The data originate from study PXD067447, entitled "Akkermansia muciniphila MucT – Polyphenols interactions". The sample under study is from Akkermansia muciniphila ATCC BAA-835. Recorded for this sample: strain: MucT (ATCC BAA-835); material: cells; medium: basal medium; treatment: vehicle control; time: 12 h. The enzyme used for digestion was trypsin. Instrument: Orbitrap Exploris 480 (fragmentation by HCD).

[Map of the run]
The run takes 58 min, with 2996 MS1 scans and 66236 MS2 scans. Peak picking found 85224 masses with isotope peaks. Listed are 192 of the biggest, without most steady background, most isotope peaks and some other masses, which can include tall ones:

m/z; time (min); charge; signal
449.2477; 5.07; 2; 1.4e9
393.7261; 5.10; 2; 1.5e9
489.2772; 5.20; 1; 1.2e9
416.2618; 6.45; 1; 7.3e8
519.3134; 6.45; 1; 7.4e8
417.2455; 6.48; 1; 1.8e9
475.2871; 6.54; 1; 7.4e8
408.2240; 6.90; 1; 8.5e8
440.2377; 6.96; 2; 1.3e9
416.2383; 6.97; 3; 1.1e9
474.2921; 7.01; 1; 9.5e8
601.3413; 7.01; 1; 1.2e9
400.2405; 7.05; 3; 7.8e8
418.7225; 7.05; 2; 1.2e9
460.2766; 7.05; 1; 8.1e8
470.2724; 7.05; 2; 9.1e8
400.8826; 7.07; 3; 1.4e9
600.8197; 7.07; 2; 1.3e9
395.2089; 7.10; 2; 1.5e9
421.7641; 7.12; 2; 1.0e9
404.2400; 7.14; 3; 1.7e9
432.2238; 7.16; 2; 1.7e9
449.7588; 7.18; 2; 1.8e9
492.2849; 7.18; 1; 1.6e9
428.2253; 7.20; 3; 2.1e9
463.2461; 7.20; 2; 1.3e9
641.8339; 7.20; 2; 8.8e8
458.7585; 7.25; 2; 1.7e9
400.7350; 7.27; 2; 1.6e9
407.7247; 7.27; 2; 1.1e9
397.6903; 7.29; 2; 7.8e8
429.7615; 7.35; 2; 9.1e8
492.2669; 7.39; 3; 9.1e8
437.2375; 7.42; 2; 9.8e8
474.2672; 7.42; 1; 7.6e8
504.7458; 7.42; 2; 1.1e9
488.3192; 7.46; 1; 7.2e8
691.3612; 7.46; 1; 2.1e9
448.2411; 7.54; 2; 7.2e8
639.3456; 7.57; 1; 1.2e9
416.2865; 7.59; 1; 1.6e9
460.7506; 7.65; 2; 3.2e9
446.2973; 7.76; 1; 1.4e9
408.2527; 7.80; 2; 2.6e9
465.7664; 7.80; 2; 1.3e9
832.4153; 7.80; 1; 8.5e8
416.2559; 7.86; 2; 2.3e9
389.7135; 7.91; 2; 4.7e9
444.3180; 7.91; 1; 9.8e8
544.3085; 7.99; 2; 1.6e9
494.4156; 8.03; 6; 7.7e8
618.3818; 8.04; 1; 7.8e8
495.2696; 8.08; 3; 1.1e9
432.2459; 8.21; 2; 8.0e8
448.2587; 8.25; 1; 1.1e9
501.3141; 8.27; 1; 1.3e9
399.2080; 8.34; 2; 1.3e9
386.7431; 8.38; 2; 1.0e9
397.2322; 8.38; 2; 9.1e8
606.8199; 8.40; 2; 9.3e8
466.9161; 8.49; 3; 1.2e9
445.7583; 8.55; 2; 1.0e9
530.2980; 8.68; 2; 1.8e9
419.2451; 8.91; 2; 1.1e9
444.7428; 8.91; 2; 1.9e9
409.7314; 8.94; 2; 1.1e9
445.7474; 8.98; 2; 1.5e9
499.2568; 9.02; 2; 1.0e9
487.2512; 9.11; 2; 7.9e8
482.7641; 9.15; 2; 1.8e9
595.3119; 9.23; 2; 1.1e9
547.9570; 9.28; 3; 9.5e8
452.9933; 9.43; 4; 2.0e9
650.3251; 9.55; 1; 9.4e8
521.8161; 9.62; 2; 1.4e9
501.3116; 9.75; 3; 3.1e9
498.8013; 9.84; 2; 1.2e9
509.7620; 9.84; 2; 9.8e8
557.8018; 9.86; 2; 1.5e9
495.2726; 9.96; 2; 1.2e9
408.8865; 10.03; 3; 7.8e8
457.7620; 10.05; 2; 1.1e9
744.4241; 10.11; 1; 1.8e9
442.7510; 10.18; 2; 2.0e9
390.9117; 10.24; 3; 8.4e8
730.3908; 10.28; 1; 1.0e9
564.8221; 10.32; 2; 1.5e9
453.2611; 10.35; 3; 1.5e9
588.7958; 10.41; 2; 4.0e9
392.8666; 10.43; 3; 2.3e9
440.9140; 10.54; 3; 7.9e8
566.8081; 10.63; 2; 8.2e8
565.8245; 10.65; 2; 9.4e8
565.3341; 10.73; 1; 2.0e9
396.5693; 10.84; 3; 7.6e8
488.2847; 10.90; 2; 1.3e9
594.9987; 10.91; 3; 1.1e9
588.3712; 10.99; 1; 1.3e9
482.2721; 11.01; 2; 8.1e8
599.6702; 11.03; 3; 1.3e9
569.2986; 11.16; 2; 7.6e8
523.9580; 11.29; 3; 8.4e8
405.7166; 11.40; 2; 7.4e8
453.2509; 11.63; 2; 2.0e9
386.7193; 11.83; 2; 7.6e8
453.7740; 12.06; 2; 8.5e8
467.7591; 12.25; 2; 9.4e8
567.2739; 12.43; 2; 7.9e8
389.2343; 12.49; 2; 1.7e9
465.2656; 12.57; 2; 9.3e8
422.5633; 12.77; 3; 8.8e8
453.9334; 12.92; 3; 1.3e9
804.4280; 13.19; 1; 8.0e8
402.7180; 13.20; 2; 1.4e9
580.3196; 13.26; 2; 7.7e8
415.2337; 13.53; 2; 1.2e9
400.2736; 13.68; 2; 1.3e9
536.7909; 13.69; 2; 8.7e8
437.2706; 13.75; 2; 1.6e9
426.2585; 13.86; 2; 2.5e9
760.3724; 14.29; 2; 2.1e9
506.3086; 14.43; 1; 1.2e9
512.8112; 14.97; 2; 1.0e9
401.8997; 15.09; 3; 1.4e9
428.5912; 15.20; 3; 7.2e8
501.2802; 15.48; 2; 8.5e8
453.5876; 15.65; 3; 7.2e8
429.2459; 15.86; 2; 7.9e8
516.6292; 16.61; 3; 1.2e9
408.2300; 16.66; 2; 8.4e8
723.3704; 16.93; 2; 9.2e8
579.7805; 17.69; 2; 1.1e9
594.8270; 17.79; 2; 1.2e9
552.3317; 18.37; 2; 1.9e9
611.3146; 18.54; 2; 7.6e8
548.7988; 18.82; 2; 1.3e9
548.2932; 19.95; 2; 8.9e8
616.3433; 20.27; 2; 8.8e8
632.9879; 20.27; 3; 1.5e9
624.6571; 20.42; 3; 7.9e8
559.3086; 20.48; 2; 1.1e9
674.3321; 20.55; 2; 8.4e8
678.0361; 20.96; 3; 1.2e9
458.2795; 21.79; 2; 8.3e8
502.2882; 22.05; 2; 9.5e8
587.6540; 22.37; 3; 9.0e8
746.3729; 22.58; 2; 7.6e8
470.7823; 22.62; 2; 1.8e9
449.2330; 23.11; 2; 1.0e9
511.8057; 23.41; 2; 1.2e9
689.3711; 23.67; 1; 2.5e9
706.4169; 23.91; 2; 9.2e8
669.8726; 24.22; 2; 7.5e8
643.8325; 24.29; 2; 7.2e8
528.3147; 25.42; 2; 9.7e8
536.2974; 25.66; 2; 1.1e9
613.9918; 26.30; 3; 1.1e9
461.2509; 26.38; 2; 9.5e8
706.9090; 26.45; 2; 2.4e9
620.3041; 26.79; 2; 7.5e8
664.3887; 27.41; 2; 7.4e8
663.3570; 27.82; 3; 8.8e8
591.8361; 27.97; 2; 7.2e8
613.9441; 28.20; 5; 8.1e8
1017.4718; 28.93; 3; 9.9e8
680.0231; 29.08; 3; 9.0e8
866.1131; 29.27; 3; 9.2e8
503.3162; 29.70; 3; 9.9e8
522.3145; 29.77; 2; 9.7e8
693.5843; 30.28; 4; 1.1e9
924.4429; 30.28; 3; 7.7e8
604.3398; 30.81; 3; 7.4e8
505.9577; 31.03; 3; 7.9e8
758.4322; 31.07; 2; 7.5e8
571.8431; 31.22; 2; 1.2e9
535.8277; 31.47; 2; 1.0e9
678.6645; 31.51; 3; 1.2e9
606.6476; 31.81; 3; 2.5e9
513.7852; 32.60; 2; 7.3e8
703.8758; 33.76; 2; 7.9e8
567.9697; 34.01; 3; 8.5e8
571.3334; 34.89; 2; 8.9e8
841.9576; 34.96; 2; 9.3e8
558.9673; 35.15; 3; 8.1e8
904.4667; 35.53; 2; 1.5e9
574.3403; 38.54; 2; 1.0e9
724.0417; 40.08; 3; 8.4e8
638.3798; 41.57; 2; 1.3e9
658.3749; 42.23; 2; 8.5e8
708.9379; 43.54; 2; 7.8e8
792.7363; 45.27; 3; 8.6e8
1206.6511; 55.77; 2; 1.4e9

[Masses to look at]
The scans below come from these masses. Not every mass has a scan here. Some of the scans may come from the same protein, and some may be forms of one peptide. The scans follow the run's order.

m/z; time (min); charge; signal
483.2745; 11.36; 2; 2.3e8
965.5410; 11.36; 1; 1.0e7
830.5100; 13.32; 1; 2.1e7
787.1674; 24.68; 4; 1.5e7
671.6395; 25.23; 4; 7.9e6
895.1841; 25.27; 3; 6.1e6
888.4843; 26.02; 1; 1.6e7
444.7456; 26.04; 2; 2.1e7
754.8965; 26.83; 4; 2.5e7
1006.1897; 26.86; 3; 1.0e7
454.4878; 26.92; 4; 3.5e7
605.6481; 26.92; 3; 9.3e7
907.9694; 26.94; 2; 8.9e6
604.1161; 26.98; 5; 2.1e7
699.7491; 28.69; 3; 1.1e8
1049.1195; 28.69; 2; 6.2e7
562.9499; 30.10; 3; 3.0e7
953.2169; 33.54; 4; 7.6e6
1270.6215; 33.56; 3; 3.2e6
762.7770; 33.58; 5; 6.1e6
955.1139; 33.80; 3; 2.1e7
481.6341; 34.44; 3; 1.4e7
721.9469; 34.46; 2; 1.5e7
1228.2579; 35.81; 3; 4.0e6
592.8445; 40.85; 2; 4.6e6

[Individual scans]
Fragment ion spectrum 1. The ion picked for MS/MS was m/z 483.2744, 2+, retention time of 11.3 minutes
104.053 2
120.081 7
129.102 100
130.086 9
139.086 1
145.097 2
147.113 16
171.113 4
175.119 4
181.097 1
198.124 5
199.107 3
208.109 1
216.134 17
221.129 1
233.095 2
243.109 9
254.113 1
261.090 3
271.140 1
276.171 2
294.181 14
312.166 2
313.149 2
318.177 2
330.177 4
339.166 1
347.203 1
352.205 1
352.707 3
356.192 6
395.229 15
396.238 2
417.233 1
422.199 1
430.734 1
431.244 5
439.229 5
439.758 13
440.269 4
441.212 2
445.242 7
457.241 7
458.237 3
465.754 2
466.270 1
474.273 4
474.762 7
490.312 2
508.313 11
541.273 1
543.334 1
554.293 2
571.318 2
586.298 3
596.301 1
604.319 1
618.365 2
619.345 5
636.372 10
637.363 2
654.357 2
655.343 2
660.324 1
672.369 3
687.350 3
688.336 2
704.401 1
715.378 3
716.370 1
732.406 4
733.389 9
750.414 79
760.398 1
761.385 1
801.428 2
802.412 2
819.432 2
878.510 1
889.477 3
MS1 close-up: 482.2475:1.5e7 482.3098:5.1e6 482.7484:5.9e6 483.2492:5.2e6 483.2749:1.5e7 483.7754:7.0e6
Matched peaks:
120.08 F immonium
129.10 y1-18
130.09 y1-17
147.11 y1
198.12 b2-18
199.11 b2-17
216.13 b2
243.11 int. NQ
276.17 y2-18
294.18 y2
312.17 b3-18
313.15 b3-17
330.18 b3
356.19 int. NQL
395.23 y3
431.24 y7-17^2
439.76 y7^2
441.21 b4-17
457.24 int. NQLT
458.24 b4
474.27 p-18^2
474.76 p-17^2
508.31 y4
554.29 b5-17
571.32 b5
618.37 y5-18
619.35 y5-17
636.37 y5
654.36 b6-18
655.34 b6-17
672.37 b6
732.41 y6-18
733.39 y6-17
750.41 y6
801.43 b7-18
802.41 b7-17
819.43 b7
878.51 y7
Best candidate: SKNQLTFK (confidence 99%)

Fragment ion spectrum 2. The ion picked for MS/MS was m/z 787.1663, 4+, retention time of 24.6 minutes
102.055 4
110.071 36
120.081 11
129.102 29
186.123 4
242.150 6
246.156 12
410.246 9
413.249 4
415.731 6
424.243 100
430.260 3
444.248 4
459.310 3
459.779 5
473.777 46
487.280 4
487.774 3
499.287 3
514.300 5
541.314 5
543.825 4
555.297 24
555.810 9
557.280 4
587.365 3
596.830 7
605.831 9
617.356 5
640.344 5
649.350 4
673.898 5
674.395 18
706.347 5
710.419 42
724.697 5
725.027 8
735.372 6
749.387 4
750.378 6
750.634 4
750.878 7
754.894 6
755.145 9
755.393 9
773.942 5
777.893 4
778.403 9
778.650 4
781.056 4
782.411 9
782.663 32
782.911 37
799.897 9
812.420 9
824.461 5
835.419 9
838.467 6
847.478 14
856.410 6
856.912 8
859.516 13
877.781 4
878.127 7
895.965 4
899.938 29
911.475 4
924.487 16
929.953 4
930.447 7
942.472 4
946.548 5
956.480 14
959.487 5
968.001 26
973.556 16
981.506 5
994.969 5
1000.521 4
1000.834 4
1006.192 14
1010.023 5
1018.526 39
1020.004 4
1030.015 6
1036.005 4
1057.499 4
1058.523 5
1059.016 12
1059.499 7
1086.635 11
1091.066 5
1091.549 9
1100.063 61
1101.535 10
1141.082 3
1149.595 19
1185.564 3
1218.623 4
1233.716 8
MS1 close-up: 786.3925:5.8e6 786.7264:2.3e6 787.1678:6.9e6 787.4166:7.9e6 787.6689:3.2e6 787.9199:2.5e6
Matched peaks:
102.06 E immonium
110.07 H immonium
120.08 F immonium
129.10 y1-18
186.12 b2
413.25 int. LNGK
415.73 b8-18^2
430.26 y8^2
459.31 y4
487.28 y9^2
543.83 y10^2
555.81 b10^2
587.37 y5
617.36 y11^2
673.90 y12^2
674.40 y6
725.03 b20^3
755.15 y28^4
755.39 y28^4+i
773.94 y14^2
782.66 p-18^4
782.91 p-17^4
812.42 y22^3
838.47 y15^2
859.52 y8
877.78 y24^3
895.97 y16^2
911.48 y25^3
924.49 y17^2
959.49 y18-17^2
968.00 y18^2
973.56 y9
1000.52 b28^3
1010.02 y19-17^2
1018.53 y19^2
1086.64 y10
1091.07 y20-18^2
1091.55 y20-17^2
1100.06 y20^2
1141.08 y21-17^2
1149.60 y21^2
1233.72 y11
Best candidate: KGEVTPVHVYTSGDEAELFLNGKSQGVRK (confidence 99%)

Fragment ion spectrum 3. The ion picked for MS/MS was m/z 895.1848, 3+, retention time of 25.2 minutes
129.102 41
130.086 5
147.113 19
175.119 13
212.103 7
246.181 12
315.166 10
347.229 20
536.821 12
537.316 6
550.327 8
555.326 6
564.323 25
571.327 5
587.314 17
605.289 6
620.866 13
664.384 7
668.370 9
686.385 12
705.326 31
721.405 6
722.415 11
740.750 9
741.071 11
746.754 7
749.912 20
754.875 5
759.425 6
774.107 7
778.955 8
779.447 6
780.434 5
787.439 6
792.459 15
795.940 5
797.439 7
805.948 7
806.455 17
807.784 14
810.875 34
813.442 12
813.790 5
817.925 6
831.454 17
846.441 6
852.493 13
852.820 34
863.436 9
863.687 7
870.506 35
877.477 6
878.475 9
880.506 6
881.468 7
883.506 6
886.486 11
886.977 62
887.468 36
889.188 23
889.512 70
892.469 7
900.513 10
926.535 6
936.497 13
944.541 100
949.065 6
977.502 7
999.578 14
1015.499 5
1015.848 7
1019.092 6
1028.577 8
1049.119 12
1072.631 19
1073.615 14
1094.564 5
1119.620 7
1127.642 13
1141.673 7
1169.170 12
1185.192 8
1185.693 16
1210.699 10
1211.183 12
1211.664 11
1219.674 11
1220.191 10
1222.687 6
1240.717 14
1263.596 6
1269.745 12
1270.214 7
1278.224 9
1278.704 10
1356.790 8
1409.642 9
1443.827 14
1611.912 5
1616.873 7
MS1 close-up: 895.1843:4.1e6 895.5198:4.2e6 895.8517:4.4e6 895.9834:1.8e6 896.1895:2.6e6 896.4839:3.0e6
Matched peaks:
129.10 y1-18
130.09 y1-17
147.11 y1
246.18 y2
315.17 b3
347.23 y3
536.82 y10^2
555.33 b11-18^2
564.32 b11^2
587.31 b6
620.87 b12^2
664.38 b13^2
668.37 b7-18
686.39 b7
721.41 b14^2
722.42 y14^2
749.91 b15^2
759.43 y7-17
778.96 y15^2
787.44 b8
797.44 b16-18^2
806.46 b16^2
870.51 b17^2
889.19 p-18^3
889.51 p-17^3
900.51 b9
926.54 y9-18
944.54 y9
949.07 y18^2
999.58 y19^2
1028.58 b10
1049.12 y20^2
1072.63 y10
1119.62 b22^2
1127.64 b11
1141.67 y22^2
1169.17 b23^2
1185.19 y23^2
1185.69 y23^2+i
1211.18 b24-17^2
1219.67 b24^2
1240.72 b12
1278.22 y25^2
1356.79 y13
1443.83 y14
1611.91 b16
Best candidate: KGESGKVTLQVISNGLKPAQTTVTVK (confidence 99%)

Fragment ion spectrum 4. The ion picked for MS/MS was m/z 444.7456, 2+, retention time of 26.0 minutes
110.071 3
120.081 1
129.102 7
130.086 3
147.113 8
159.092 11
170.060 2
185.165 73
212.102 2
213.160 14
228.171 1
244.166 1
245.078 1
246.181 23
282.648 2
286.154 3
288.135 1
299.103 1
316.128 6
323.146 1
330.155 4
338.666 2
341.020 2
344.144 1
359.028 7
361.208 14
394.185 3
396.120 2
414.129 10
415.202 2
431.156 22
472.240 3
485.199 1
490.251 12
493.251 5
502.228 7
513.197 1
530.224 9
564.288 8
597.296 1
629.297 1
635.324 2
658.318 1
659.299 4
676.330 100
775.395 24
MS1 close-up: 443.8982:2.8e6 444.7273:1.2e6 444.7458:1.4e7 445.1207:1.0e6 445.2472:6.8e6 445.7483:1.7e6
Matched peaks:
129.10 y1-18
130.09 y1-17
147.11 y1
159.09 W immonium
185.17 a2
213.16 b2
228.17 y2-18
245.08 int. ED
246.18 y2
286.15 int. VW
288.14 int. WE-28
316.13 int. WE
330.16 y5-17^2
338.67 y5^2
344.14 int. EDV
361.21 y3
431.16 int. WED
472.24 y4-18
490.25 y4
530.22 int. VWED
658.32 y5-18
659.30 y5-17
676.33 y5
775.40 y6
Best candidate: LVWEDVK (confidence 99%)

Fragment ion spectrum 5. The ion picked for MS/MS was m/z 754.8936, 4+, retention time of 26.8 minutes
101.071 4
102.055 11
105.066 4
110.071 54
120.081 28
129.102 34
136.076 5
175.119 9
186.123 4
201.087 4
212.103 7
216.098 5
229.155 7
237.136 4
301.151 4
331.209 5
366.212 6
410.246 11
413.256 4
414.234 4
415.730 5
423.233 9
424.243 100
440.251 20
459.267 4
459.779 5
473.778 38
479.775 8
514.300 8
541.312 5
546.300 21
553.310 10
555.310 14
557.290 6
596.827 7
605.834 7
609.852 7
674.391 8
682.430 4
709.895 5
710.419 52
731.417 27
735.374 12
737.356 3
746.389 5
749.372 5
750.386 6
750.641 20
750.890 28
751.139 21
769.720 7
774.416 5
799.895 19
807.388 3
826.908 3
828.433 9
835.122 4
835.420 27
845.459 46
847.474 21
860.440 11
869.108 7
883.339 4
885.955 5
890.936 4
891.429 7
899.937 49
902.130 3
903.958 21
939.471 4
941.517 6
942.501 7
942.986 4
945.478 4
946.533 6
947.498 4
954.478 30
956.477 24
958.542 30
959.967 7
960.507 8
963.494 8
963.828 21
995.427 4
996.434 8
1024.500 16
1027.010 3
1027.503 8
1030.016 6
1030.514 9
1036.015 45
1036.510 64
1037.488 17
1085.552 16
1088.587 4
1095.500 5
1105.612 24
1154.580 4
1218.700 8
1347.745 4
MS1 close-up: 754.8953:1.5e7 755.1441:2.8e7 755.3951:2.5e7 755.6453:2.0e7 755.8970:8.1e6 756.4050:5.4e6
Matched peaks:
101.07 Q immonium
102.06 E immonium
110.07 H immonium
120.08 F immonium
136.08 Y immonium
175.12 y1
186.12 b2
201.09 int. EA
216.10 int. SQ
237.14 int. VH
331.21 y3
366.21 y7^2
413.26 b4
414.23 y8-18^2
415.73 b8-17^2
423.23 y8^2
424.24 b8^2
459.27 y4
473.78 b9^2
479.78 y9^2
514.30 b5
546.30 y5
553.31 y10^2
555.31 b10^2
596.83 b11-18^2
605.83 b11^2
609.85 y11^2
674.39 y6
682.43 a7
709.90 y13^2
710.42 b7
731.42 y7
735.37 b14^2
750.39 p-18^4
750.64 p-17^4
750.89 p-17^4+i
751.14 p-17^4+2i
769.72 y21^3
774.42 y14^2
799.90 b15^2
826.91 b16-17^2
828.43 y8-17
835.42 b16^2
845.46 y8
847.47 b8
860.44 y16^2
890.94 b17-18^2
891.43 b17-17^2
899.94 b17^2
903.96 y17^2
941.52 y9-17
945.48 y18-18^2
954.48 y18^2
956.48 b18^2
958.54 y9
963.49 y27^3
963.83 y27^3+i
1027.01 y19-18^2
1027.50 y19-17^2
1030.02 b19^2
1030.51 b19^2+i
1036.02 y19^2
1036.51 y19^2+i
1085.55 y20^2
1088.59 y10-17
1105.61 y10
1218.70 y11
1347.75 y12
Best candidate: KGQVTPVHVYTSGDEAELFLNGKSQGVR (confidence 99%)

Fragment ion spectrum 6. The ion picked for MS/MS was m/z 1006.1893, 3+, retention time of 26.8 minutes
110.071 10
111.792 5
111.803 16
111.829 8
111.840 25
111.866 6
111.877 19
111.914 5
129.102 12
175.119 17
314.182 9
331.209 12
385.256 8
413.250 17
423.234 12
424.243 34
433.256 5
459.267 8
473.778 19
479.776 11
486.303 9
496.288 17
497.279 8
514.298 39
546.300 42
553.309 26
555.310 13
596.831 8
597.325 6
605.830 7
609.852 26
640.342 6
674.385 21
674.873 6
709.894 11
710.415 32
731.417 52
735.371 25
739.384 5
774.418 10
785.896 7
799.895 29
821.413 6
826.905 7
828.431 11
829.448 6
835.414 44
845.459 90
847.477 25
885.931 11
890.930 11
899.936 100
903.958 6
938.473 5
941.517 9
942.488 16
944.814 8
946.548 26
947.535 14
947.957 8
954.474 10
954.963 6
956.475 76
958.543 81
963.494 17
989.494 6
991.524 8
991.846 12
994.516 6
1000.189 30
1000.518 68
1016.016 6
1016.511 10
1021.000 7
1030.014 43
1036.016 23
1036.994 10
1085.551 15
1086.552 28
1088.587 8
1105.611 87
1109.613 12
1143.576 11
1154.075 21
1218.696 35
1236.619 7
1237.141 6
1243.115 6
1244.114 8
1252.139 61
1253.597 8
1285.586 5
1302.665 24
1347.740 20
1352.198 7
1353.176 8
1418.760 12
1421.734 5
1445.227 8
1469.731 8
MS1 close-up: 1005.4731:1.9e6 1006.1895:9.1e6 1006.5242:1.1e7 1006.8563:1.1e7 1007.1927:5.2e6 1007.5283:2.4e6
Same neutral mass as scan 5, at another charge and at about the same time. Recurring here: that scan's y12, y13^2, y14^2, y17^2, y18^2, y19^2, y20^2 and y27^3.
Matched peaks:
110.07 H immonium
175.12 y1
314.18 b3
331.21 y3
385.26 a4
413.25 b4
423.23 y8^2
424.24 b8^2
433.26 int. PVHV
459.27 y4
473.78 b9^2
479.78 y9^2
486.30 a5
496.29 b5-18
514.30 b5
546.30 y5
553.31 y10^2
555.31 b10^2
596.83 b11-18^2
597.33 b11-17^2
605.83 b11^2
609.85 y11^2
640.34 b12-18^2
709.89 y13^2
710.42 b7
731.42 y7
735.37 b14^2
774.42 y14^2
799.90 b15^2
826.91 b16-17^2
828.43 y8-17
835.41 b16^2
845.46 y8
847.48 b8
890.93 b17-18^2
899.94 b17^2
903.96 y17^2
941.52 y9-17
946.55 b9
947.96 b18-17^2
954.47 y18^2
956.48 b18^2
958.54 y9
963.49 y27^3
1000.19 p-18^3
1000.52 p-17^3
1021.00 b19-18^2
1030.01 b19^2
1036.02 y19^2
1085.55 y20^2
1086.55 b20^2
1088.59 y10-17
1105.61 y10
1109.61 b10
1143.58 b21^2
1154.08 y21^2
1218.70 y11
1252.14 y23^2
1302.67 y24^2
1347.74 y12
1352.20 y25^2
1421.73 b27^2
1469.73 b14
Best candidate: KGQVTPVHVYTSGDEAELFLNGKSQGVR (confidence 99%)

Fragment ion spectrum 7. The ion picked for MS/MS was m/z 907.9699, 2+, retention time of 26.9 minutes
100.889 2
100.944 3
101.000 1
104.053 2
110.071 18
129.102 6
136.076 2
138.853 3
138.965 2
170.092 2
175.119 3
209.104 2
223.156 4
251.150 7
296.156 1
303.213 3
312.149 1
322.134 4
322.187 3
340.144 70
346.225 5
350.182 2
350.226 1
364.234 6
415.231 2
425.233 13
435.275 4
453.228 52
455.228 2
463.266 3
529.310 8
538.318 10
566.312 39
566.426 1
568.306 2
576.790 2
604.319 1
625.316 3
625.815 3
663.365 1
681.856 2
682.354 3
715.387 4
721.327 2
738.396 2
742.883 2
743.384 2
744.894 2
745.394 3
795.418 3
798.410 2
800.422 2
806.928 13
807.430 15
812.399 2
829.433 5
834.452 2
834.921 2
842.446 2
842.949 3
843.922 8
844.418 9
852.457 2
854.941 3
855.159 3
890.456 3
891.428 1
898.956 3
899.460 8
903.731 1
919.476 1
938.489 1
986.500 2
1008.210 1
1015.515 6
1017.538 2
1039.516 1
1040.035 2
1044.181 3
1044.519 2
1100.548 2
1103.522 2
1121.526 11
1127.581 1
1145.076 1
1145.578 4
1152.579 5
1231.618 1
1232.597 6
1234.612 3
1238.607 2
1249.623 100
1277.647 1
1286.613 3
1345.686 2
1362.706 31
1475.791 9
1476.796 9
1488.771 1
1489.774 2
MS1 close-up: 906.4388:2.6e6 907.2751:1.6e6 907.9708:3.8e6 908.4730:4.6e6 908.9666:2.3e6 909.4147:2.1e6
Matched peaks:
104.05 M immonium
110.07 H immonium
129.10 y1-18
209.10 int. AH
223.16 int. HI-28
251.15 int. HI
303.21 y2
312.15 a3
322.13 b3-18
322.19 int. AHI
340.14 b3
364.23 int. HIL
415.23 y3-17
425.23 a4
435.28 int. AHIL
453.23 b4
529.31 y4
538.32 a5
566.31 b5
576.79 y8^2
625.32 y9^2
625.82 y9^2+i
663.37 b6
681.86 y10^2
682.35 y10^2+i
715.39 y5
738.40 y11^2
798.41 y12-17^2
800.42 b7
806.93 y12^2
807.43 y12^2+i
812.40 y6-17
829.43 y6
834.92 b13^2
842.45 y13^2
842.95 y13^2+i
898.96 p-18^2
899.46 p-17^2
986.50 b8
1015.52 y7
1100.55 b9
1152.58 y8
1231.62 y9-18
1232.60 y9-17
1249.62 y9
1286.61 b10
1345.69 y10-17
1362.71 y10
1475.79 y11
1476.80 y11+i
Best candidate: MAHILPHWNWPERK (confidence 99%)

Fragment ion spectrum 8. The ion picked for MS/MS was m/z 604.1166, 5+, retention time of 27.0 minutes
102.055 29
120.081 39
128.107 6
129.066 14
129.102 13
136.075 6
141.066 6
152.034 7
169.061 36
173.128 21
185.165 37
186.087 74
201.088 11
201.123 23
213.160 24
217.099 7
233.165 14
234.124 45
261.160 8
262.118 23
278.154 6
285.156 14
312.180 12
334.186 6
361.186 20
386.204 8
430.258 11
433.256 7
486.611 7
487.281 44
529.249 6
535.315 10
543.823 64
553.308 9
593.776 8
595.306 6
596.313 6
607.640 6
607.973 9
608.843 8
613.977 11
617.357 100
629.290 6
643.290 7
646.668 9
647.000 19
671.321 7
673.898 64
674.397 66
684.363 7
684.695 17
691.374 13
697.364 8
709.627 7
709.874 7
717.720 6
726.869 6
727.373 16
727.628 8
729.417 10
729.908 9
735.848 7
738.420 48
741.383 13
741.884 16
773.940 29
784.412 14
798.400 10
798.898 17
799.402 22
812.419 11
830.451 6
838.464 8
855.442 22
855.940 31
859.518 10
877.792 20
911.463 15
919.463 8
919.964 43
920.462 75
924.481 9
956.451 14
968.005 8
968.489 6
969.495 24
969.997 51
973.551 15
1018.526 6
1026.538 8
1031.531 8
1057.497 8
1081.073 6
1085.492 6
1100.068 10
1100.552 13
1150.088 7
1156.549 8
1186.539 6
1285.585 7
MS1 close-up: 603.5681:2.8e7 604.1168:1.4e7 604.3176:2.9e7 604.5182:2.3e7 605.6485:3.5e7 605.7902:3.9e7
Matched peaks:
102.06 E immonium
120.08 F immonium
129.10 y1-18
136.08 Y immonium
169.06 b2-17
173.13 int. VT-28
186.09 b2
201.09 int. EA
201.12 int. VT
233.17 int. LF-28
261.16 int. LF
285.16 b3
334.19 int. PVH
386.20 b4
430.26 y8^2
433.26 int. PVHV
487.28 y9^2
535.32 y10-17^2
543.82 y10^2
608.84 y11-17^2
617.36 y11^2
671.32 b13^2
673.90 y12^2
674.40 y6
697.36 int. PVHVYT
729.42 y13-18^2
729.91 y13-17^2
735.85 b14^2
738.42 y13^2
773.94 y14^2
812.42 y22^3
838.46 y15^2
859.52 y8
877.79 y24^3
911.46 y25^3
924.48 y17^2
968.01 y18^2
973.55 y9
1018.53 y19^2
1100.07 y20^2
Best candidate: GQVTPVHVYTSGDEAELFLNGKSQGVRK (confidence 99%)

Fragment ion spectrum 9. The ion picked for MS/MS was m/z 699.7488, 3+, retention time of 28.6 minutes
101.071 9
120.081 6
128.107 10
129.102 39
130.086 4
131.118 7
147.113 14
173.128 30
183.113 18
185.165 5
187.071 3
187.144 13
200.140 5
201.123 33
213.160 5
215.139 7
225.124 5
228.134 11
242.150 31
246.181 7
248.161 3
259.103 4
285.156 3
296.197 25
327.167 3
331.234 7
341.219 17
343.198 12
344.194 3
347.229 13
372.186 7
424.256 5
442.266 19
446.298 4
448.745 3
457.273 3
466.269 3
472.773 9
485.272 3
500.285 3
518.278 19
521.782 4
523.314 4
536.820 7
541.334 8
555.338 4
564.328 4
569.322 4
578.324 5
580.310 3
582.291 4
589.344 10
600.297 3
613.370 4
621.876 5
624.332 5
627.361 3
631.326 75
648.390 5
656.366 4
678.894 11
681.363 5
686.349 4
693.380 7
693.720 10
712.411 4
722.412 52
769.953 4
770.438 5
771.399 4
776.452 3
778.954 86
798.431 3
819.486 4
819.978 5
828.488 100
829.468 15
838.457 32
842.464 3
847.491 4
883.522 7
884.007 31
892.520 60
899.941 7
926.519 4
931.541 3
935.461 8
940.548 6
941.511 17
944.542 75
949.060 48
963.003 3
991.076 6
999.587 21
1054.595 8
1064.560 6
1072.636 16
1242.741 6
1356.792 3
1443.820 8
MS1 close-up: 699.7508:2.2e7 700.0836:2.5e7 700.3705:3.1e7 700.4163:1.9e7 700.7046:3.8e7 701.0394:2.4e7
Against scan 3, this peptide measures about 586.31 Da lighter. The peaks in common include scan 3's y10, y10^2, y13, y14, y14^2, y15^2, y18^2 and y19^2. Shifted by that mass: scan 3's b10 to 442.27 (b4 here), b11 to 541.33 (b5 here).
Matched peaks:
101.07 Q immonium
129.10 y1-18
130.09 y1-17
147.11 y1
173.13 a2
183.11 b2-18
185.17 int. VI-28
200.14 int. QV-28
201.12 b2
213.16 int. VI
215.14 y4-17^2
228.13 int. QV
242.15 int. LQ
246.18 y2
259.10 int. SNG
285.16 int. NGL
296.20 b3-18
341.22 int. LQV
343.20 int. TLQ
347.23 y3
372.19 int. ISNG
442.27 b4
446.30 y4
472.77 y9^2
536.82 y10^2
541.33 b5
621.88 y12^2
648.39 y6
678.89 y13^2
722.41 y14^2
769.95 y15-18^2
770.44 y15-17^2
776.45 y7
778.95 y15^2
819.49 y16-18^2
819.98 y16-17^2
828.49 y16^2
847.49 y8
884.01 y17-17^2
892.52 y17^2
940.55 y18-17^2
944.54 y9
949.06 y18^2
991.08 y19-17^2
999.59 y19^2
1072.64 y10
1242.74 y12
1356.79 y13
1443.82 y14
Best candidate: VTLQVISNGLKPAQTTVTVK (confidence 99%)

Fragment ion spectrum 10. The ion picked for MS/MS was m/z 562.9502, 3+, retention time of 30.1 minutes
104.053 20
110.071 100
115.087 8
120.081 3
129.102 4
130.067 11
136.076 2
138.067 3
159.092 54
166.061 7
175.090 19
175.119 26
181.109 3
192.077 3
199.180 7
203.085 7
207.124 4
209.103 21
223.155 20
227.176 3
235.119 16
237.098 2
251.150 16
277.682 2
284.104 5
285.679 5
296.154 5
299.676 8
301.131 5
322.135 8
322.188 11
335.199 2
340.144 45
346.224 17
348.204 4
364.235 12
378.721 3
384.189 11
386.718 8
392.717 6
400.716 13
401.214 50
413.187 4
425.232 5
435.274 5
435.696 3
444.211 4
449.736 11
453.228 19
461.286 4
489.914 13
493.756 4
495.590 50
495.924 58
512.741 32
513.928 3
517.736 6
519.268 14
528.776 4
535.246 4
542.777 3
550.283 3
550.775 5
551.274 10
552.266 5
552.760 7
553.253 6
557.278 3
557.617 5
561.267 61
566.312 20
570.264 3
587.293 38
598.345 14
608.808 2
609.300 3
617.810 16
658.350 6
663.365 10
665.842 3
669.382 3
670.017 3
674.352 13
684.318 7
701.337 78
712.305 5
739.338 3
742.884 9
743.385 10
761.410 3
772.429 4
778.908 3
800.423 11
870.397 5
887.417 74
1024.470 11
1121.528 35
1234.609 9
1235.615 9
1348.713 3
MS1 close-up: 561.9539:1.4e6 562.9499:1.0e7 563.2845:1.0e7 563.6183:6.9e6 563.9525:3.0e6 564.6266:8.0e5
Relative to scan 7, the neutral mass is about 128.10 Da lighter. The peaks in common include that scan's b3, b4, b5, b6 and b7. Moved by the same mass: that scan's y2 to 175.12 (y1 here), y4 to 401.21 (y3 here), y5 to 587.29 (y4 here), y6 to 701.34 (y5 here), y7 to 887.42 (y6 here).
Matched peaks:
104.05 M immonium
110.07 H immonium
159.09 W immonium
175.09 a2
175.12 y1
181.11 int. AH-28
199.18 int. IL-28
203.09 b2
207.12 int. PH-28
209.10 int. AH
223.16 int. HI-28
227.18 int. IL
235.12 int. PH
251.15 int. HI
301.13 int. WN
322.14 b3-18
322.19 int. AHI
340.14 b3
348.20 int. LPH
364.24 int. HIL
384.19 y3-17
400.72 b7^2
401.21 y3
425.23 a4
435.27 int. AHIL
435.70 y6-17^2
444.21 y6^2
453.23 b4
461.29 int. HILP
493.76 b8^2
495.59 y11^3
495.92 y11^3+i
512.74 y7^2
519.27 y12^3
550.78 b9^2
552.27 y8-18^2
552.76 y8-17^2
557.28 p-17^3
557.62 p-17^3+i
561.27 y8^2
566.31 b5
570.26 y4-17
587.29 y4
608.81 y9-18^2
609.30 y9-17^2
617.81 y9^2
663.37 b6
665.84 y10-17^2
674.35 y10^2
701.34 y5
742.88 y11^2
743.39 y11^2+i
772.43 a7
800.42 b7
870.40 y6-17
887.42 y6
1024.47 y7
1121.53 y8
1234.61 y9
1235.62 y9+i
Best candidate: MAHILPHWNWPER (confidence 99%)

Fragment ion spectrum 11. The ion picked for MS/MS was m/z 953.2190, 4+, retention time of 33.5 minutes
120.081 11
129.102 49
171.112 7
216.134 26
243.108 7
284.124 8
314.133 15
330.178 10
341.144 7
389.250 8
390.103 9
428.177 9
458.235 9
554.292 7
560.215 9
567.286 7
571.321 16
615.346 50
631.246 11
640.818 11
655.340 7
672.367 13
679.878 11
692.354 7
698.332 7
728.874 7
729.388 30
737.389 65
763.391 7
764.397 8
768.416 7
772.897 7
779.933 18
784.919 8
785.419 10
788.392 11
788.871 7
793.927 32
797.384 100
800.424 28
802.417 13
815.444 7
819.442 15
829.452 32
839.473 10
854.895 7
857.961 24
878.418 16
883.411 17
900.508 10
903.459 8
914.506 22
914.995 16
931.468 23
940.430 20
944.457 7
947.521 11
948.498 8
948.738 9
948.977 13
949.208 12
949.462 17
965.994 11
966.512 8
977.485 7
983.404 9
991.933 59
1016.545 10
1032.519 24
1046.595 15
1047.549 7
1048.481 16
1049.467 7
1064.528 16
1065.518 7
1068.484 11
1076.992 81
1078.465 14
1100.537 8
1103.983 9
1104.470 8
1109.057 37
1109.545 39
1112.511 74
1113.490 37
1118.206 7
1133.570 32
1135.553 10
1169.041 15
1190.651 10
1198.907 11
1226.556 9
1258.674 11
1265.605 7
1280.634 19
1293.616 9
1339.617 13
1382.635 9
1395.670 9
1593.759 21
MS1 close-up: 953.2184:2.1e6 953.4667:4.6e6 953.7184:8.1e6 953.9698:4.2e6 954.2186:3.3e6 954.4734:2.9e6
Compared with scan 1, this peptide measures about 2844.31 Da heavier. Shared peaks include that scan's b2, b3, b4, b5, b6 and b7.
Matched peaks:
120.08 F immonium
129.10 y1-18
171.11 int. GI
216.13 b2
243.11 int. NQ
284.12 int. PAD
314.13 int. DPT
330.18 b3
341.14 int. NPE
389.25 y3
458.24 b4
554.29 b5-17
567.29 y10^2
571.32 b5
615.35 y5
640.82 y11^2
655.34 b6-17
672.37 b6
679.88 b13^2
698.33 y12^2
728.87 b14-17^2
729.39 y6
737.39 b14^2
784.92 b15-18^2
785.42 b15-17^2
788.39 y14-18^2
788.87 y14-17^2
793.93 b15^2
797.38 y14^2
800.42 y7
802.42 b7-17
819.44 b7
829.45 b16^2
854.90 y15^2
857.96 b17^2
883.41 y16^2
914.51 b18^2
931.47 y8
940.43 y17^2
947.52 b8
948.98 p-17^4
965.99 b19^2
983.40 y18-17^2
991.93 y18^2
1032.52 y9
1046.60 b9
1048.48 y19^2
1068.48 y20-17^2
1076.99 y20^2
1100.54 b22-17^2
1103.98 y21-17^2
1109.06 b22^2
1112.51 y21^2
1118.21 y32^3
1133.57 y10
1169.04 y22^2
1190.65 b11
1198.91 y34^3
1226.56 y23^2
1265.61 b25^2
1280.63 y11
1382.64 y27^2
1395.67 y12
1593.76 y14
Best candidate: SKNQLTFKVSGPADIAGICNGDPTDFTTMANPENKK (confidence 99%)

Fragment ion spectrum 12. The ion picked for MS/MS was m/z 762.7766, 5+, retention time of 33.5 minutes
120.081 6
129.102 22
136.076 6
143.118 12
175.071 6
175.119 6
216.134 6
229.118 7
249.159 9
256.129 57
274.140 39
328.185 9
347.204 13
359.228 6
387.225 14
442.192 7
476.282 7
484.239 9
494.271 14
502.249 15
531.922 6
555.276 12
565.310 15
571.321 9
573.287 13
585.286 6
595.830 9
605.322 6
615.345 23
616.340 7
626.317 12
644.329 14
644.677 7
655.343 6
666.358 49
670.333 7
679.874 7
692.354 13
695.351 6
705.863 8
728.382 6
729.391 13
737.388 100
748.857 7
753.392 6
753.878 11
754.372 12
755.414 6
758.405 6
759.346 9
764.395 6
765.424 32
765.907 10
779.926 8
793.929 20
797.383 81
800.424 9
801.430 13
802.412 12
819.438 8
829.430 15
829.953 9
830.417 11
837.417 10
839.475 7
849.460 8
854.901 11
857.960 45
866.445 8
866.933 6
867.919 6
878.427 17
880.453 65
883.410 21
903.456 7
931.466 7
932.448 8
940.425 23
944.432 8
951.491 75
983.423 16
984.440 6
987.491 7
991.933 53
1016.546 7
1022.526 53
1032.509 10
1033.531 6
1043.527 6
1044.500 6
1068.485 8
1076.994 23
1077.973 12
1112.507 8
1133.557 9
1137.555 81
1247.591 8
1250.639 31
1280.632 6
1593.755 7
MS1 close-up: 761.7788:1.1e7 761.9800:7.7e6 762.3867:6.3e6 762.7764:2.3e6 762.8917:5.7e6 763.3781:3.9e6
Same neutral mass as scan 11, at another charge and at about the same time. Recurring here: scan 11's y14, y14^2, y15^2, y16^2, y17^2, y18^2, y20^2 and y21^2.
Matched peaks:
120.08 F immonium
129.10 y1-18
216.13 b2
531.92 y14^3
571.32 b5
595.83 b11^2
615.35 y5
655.34 b6-17
679.87 b13^2
728.38 b14-18^2
729.39 y6
737.39 b14^2
748.86 y13^2
793.93 b15^2
797.38 y14^2
800.42 y7
801.43 b7-18
802.41 b7-17
819.44 b7
854.90 y15^2
857.96 b17^2
883.41 y16^2
931.47 y8
940.43 y17^2
983.42 y18-17^2
991.93 y18^2
1032.51 y9
1068.49 y20-17^2
1076.99 y20^2
1112.51 y21^2
1133.56 y10
1280.63 y11
1593.76 y14
Best candidate: SKNQLTFKVSGPADIAGICNGDPTDFTTMANPENKK (confidence 99%)
Probably mixed in: SSVLDAADVTAFTAR, charge 2, m/z 762.39; its peaks: b2 175.07, y1 175.12, b3 274.14, y3 347.20, b4 387.23, y4 494.27, b5 502.25, y5 565.31, b6 573.29, b7 644.33, y6 666.36, y7 765.42, y8 880.45, y9 951.49, y10 1022.53, y11 1137.56, y12 1250.64

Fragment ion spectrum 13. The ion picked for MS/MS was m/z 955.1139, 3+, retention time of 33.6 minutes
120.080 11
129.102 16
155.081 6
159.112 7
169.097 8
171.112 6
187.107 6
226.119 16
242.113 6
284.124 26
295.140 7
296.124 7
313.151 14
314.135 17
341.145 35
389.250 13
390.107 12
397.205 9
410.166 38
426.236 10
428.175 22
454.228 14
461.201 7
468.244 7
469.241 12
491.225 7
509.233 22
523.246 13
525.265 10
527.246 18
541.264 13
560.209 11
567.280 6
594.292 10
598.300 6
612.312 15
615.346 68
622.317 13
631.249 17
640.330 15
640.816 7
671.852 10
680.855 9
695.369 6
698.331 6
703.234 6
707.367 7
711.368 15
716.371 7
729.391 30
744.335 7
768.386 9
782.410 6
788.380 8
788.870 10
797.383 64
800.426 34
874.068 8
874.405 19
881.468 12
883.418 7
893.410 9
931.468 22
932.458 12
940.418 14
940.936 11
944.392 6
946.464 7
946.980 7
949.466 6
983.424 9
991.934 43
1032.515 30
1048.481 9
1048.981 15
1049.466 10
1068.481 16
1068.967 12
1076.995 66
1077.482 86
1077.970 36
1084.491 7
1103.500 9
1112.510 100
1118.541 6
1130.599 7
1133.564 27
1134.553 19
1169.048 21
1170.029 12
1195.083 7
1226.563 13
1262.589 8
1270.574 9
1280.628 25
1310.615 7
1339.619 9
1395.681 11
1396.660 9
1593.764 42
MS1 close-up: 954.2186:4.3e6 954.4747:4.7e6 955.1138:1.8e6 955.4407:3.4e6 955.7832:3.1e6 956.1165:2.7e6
Relative to scan 12, the neutral mass is about 946.53 Da lighter. The peaks in common include scan 12's y11, y14, y14^2, y16^2, y17^2, y18^2, y20^2 and y21^2.
Matched peaks:
120.08 F immonium
129.10 y1-18
155.08 int. GP
159.11 a2
169.10 b2-18
171.11 int. GI
187.11 b2
226.12 b3-18
242.11 int. SGP
284.12 int. PAD
296.12 int. DPT-18
313.15 int. SGPA
314.14 int. DPT
341.15 int. NPE
389.25 y3
390.11 int. CNGD
397.21 int. PADI
461.20 int. PTDF
468.24 int. PADIA
469.24 int. PENK
509.23 b6-18
525.27 int. PADIAG
527.25 b6
567.28 y10^2
615.35 y5
622.32 b7-18
640.33 b7
640.82 y11^2
698.33 y12^2
711.37 b8
729.39 y6
768.39 b9
782.41 y7-18
788.38 y14-18^2
788.87 y14-17^2
797.38 y14^2
800.43 y7
874.07 y25^3
874.41 y16-18^2
881.47 b10
883.42 y16^2
931.47 y8
940.42 y17^2
983.42 y18-17^2
991.93 y18^2
1032.52 y9
1048.48 y19^2
1048.98 y19^2+i
1068.48 y20-17^2
1077.00 y20^2
1103.50 y21-18^2
1112.51 y21^2
1133.56 y10
1169.05 y22^2
1226.56 y23^2
1270.57 b14
1280.63 y11
1310.62 y25^2
1593.76 y14
Best candidate: VSGPADIAGICNGDPTDFTTMANPENKK (confidence 99%)

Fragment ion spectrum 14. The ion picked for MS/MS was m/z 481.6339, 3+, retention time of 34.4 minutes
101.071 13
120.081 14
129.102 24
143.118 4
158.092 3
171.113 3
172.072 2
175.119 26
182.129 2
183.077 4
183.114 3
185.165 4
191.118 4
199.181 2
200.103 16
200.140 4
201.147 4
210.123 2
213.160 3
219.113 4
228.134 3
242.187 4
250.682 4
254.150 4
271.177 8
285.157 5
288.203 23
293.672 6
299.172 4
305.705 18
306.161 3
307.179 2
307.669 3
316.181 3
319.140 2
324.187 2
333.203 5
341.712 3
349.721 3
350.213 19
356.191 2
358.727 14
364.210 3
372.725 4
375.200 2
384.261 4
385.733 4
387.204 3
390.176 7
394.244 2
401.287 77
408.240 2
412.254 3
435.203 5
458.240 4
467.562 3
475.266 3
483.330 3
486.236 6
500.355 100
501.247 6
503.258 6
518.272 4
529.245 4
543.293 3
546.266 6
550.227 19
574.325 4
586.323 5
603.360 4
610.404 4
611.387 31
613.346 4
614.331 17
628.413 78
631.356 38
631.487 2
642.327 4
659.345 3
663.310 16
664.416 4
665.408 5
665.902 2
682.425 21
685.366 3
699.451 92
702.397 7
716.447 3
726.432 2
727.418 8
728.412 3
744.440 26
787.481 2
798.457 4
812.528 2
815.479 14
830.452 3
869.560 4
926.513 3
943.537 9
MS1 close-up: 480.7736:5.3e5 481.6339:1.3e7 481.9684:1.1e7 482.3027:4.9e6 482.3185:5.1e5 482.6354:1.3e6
Matched peaks:
101.07 Q immonium
120.08 F immonium
143.12 int. GL-28
158.09 y1-17
171.11 int. GL
172.07 int. NG
175.12 y1
185.17 int. VI-28
191.12 int. AF-28
200.10 int. AQ
200.14 int. KA
201.15 y3^2
213.16 int. VI
219.11 int. AF
228.13 int. QV
242.19 b2
250.68 y4^2
271.18 y2-17
285.16 int. NGL
288.20 y2
299.17 int. AQV
307.18 b6-18^2
307.67 b6-17^2
316.18 b6^2
319.14 int. FNG
341.71 y6-17^2
356.19 int. NGLA
364.21 b7-17^2
372.73 b7^2
384.26 y3-17
390.18 int. AFNG
401.29 y3
408.24 b8^2
412.25 int. LAQV
483.33 y4-17
500.36 y4
603.36 a6
611.39 y5-17
613.35 b6-18
614.33 b6-17
628.41 y5
631.36 b6
665.41 y12^2
682.43 y6-17
699.45 y6
716.45 a7
726.43 b7-18
727.42 b7-17
744.44 b7
787.48 a8
798.46 b8-17
812.53 y7
815.48 b8
869.56 y8
926.51 b9-17
943.54 b9
Best candidate: IKAFNGLAQVILR (confidence 99%)

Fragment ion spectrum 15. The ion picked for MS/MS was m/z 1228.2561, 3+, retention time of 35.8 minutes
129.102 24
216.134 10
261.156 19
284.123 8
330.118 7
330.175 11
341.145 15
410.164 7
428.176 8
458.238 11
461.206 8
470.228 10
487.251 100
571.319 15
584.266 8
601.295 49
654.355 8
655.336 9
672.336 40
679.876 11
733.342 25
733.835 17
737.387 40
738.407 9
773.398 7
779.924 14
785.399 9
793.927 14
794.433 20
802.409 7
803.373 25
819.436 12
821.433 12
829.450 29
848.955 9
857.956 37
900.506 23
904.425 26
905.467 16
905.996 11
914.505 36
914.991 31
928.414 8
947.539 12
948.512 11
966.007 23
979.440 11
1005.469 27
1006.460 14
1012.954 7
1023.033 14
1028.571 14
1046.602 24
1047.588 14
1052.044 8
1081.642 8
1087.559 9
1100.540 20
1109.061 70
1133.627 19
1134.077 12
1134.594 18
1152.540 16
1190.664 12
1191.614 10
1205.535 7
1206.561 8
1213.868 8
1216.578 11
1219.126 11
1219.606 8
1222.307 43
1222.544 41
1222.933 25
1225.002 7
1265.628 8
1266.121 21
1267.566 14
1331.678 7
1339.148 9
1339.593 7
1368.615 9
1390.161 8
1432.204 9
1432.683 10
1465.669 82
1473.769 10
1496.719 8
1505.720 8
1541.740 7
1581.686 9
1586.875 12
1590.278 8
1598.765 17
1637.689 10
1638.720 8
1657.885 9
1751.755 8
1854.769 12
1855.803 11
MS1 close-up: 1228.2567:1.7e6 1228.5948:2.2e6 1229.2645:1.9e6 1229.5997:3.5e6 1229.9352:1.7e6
Matched peaks:
129.10 y1-18
216.13 b2
261.16 y2
284.12 int. PAD
330.18 b3
341.15 int. NPE
458.24 b4
461.21 int. PTDF
470.23 y4-17
487.25 y4
571.32 b5
584.27 y5-17
601.30 y5
654.36 b6-18
655.34 b6-17
672.34 y6
679.88 b13^2
733.34 y13^2
737.39 b14^2
793.93 b15^2
794.43 b15^2+i
802.41 b7-17
803.37 y7
819.44 b7
829.45 b16^2
848.96 b17-18^2
857.96 b17^2
904.43 y8
906.00 b18-17^2
914.51 b18^2
947.54 b8
966.01 b19^2
1005.47 y9
1012.95 y19^2
1023.03 b20^2
1046.60 b9
1100.54 b22-17^2
1109.06 b22^2
1133.63 b10
1152.54 y10
1190.66 b11
1265.63 b25^2
1266.12 b25^2+i
1267.57 y11
1339.15 b26^2
1368.62 y12
1465.67 y13
1473.77 b14
1496.72 b29-18^2
1505.72 b29^2
1586.88 b15
1637.69 y15
1657.89 b16
1751.76 y16
1854.77 y17
Best candidate: SKNQLTFKVSGPADIAGICNGDPTDFTTMANPENK as its M+1 isotope (confidence 99%)

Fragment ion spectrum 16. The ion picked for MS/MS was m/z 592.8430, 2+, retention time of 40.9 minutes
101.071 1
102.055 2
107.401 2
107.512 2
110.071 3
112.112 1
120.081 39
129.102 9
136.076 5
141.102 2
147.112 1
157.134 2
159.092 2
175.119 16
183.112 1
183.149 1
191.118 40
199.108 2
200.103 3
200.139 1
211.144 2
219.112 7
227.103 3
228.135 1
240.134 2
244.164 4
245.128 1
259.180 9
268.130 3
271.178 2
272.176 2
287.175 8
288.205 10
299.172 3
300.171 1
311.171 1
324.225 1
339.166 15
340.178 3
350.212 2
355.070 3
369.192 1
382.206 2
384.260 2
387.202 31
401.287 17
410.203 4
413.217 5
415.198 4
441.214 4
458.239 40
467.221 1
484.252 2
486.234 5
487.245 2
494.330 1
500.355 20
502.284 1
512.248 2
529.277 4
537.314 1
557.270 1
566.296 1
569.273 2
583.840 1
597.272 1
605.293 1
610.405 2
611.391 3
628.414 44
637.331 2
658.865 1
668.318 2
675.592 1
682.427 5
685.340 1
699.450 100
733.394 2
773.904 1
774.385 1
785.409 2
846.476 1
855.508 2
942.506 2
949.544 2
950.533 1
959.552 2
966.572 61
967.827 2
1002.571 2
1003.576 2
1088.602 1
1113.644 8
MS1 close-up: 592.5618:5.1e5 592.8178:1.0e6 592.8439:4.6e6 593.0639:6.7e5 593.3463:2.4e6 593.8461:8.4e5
Compared with scan 14, this peptide measures about 258.21 Da lighter. Shared peaks include scan 14's y1, y2, y3, y4, y5 and y6. Moved by the same mass: that scan's b7 to 486.23 (b5 here), b8 to 557.27 (b6 here).
Matched peaks:
101.07 Q immonium
120.08 F immonium
175.12 y1
191.12 a2
200.10 int. AQ
200.14 int. QV-28
219.11 b2
228.14 int. QV
268.13 int. N[-17.0265]GL
271.18 y2-17
288.21 y2
299.17 int. AQV
339.17 int. N[-17.0265]GLA
384.26 y3-17
401.29 y3
415.20 int. FN[-17.0265]GL
458.24 a5
486.23 b5
500.36 y4
529.28 a6
557.27 b6
583.84 p-18^2
611.39 y5-17
628.41 y5
682.43 y6-17
699.45 y6
949.54 y9-17
966.57 y9
1113.64 y10
Best candidate: AFN[-17.0265]GLAQVILR (confidence 70%); else none of these (confidence 30%)

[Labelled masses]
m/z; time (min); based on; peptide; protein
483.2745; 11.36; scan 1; SKNQLTFK; Glycoside hydrolase family 2 sugar binding (B2UMS6)
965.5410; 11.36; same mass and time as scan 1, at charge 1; SKNQLTFK; Glycoside hydrolase family 2 sugar binding (B2UMS6)
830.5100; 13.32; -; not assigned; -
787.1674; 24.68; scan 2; KGEVTPVHVYTSGDEAELFLNGKSQGVRK; Glycoside hydrolase family 2 sugar binding (B2UMS6) (or a close relative)
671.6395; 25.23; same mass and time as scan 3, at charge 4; KGESGKVTLQVISNGLKPAQTTVTVK; Glycoside hydrolase family 2 sugar binding (B2UMS6)
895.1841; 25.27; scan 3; KGESGKVTLQVISNGLKPAQTTVTVK; Glycoside hydrolase family 2 sugar binding (B2UMS6)
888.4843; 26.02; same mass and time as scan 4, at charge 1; LVWEDVK; Glycoside hydrolase family 2 sugar binding (B2UMS6)
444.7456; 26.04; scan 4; LVWEDVK; Glycoside hydrolase family 2 sugar binding (B2UMS6)
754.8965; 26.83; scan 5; KGQVTPVHVYTSGDEAELFLNGKSQGVR; Glycoside hydrolase family 2 sugar binding (B2UMS6)
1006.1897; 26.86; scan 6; KGQVTPVHVYTSGDEAELFLNGKSQGVR; Glycoside hydrolase family 2 sugar binding (B2UMS6)
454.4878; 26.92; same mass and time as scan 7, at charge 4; MAHILPHWNWPERK; Glycoside hydrolase family 2 sugar binding (B2UMS6)
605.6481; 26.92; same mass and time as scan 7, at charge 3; MAHILPHWNWPERK; Glycoside hydrolase family 2 sugar binding (B2UMS6)
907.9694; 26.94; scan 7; MAHILPHWNWPERK; Glycoside hydrolase family 2 sugar binding (B2UMS6)
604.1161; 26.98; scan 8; GQVTPVHVYTSGDEAELFLNGKSQGVRK; Glycoside hydrolase family 2 sugar binding (B2UMS6)
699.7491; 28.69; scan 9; VTLQVISNGLKPAQTTVTVK; Glycoside hydrolase family 2 sugar binding (B2UMS6)
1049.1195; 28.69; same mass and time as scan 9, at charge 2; VTLQVISNGLKPAQTTVTVK; Glycoside hydrolase family 2 sugar binding (B2UMS6)
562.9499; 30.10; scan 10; MAHILPHWNWPER; Glycoside hydrolase family 2 sugar binding (B2UMS6)
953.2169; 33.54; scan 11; SKNQLTFKVSGPADIAGICNGDPTDFTTMANPENKK; Glycoside hydrolase family 2 sugar binding (B2UMS6)
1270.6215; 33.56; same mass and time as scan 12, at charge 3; SKNQLTFKVSGPADIAGICNGDPTDFTTMANPENKK; Glycoside hydrolase family 2 sugar binding (B2UMS6)
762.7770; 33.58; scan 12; SKNQLTFKVSGPADIAGICNGDPTDFTTMANPENKK; Glycoside hydrolase family 2 sugar binding (B2UMS6)
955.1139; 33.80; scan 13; VSGPADIAGICNGDPTDFTTMANPENKK; Glycoside hydrolase family 2 sugar binding (B2UMS6)
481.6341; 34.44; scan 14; IKAFNGLAQVILR; Glycoside hydrolase family 2 sugar binding (B2UMS6)
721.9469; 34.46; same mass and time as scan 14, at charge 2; IKAFNGLAQVILR; Glycoside hydrolase family 2 sugar binding (B2UMS6)
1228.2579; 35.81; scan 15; SKNQLTFKVSGPADIAGICNGDPTDFTTMANPENK as its M+1 isotope; Glycoside hydrolase family 2 sugar binding (B2UMS6)
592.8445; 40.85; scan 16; AFN[-17.0265]GLAQVILR (uncertain); Glycoside hydrolase family 2 sugar binding (B2UMS6), if the peptide is right

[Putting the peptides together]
- Scans 1, 2, 3, 4, 5, 6, 7, 8, 9, 10, 11, 12, 13, 14 and 15: 13 peptides of Glycoside hydrolase family 2 sugar binding (Amuc_0290, B2UMS6). These scans cover residues 784-825, 836-842, 907-942, 946-958 and 961-986 of its 986 residues. 1 of the peptides could also come from a close relative. Scan 16 may belong here too.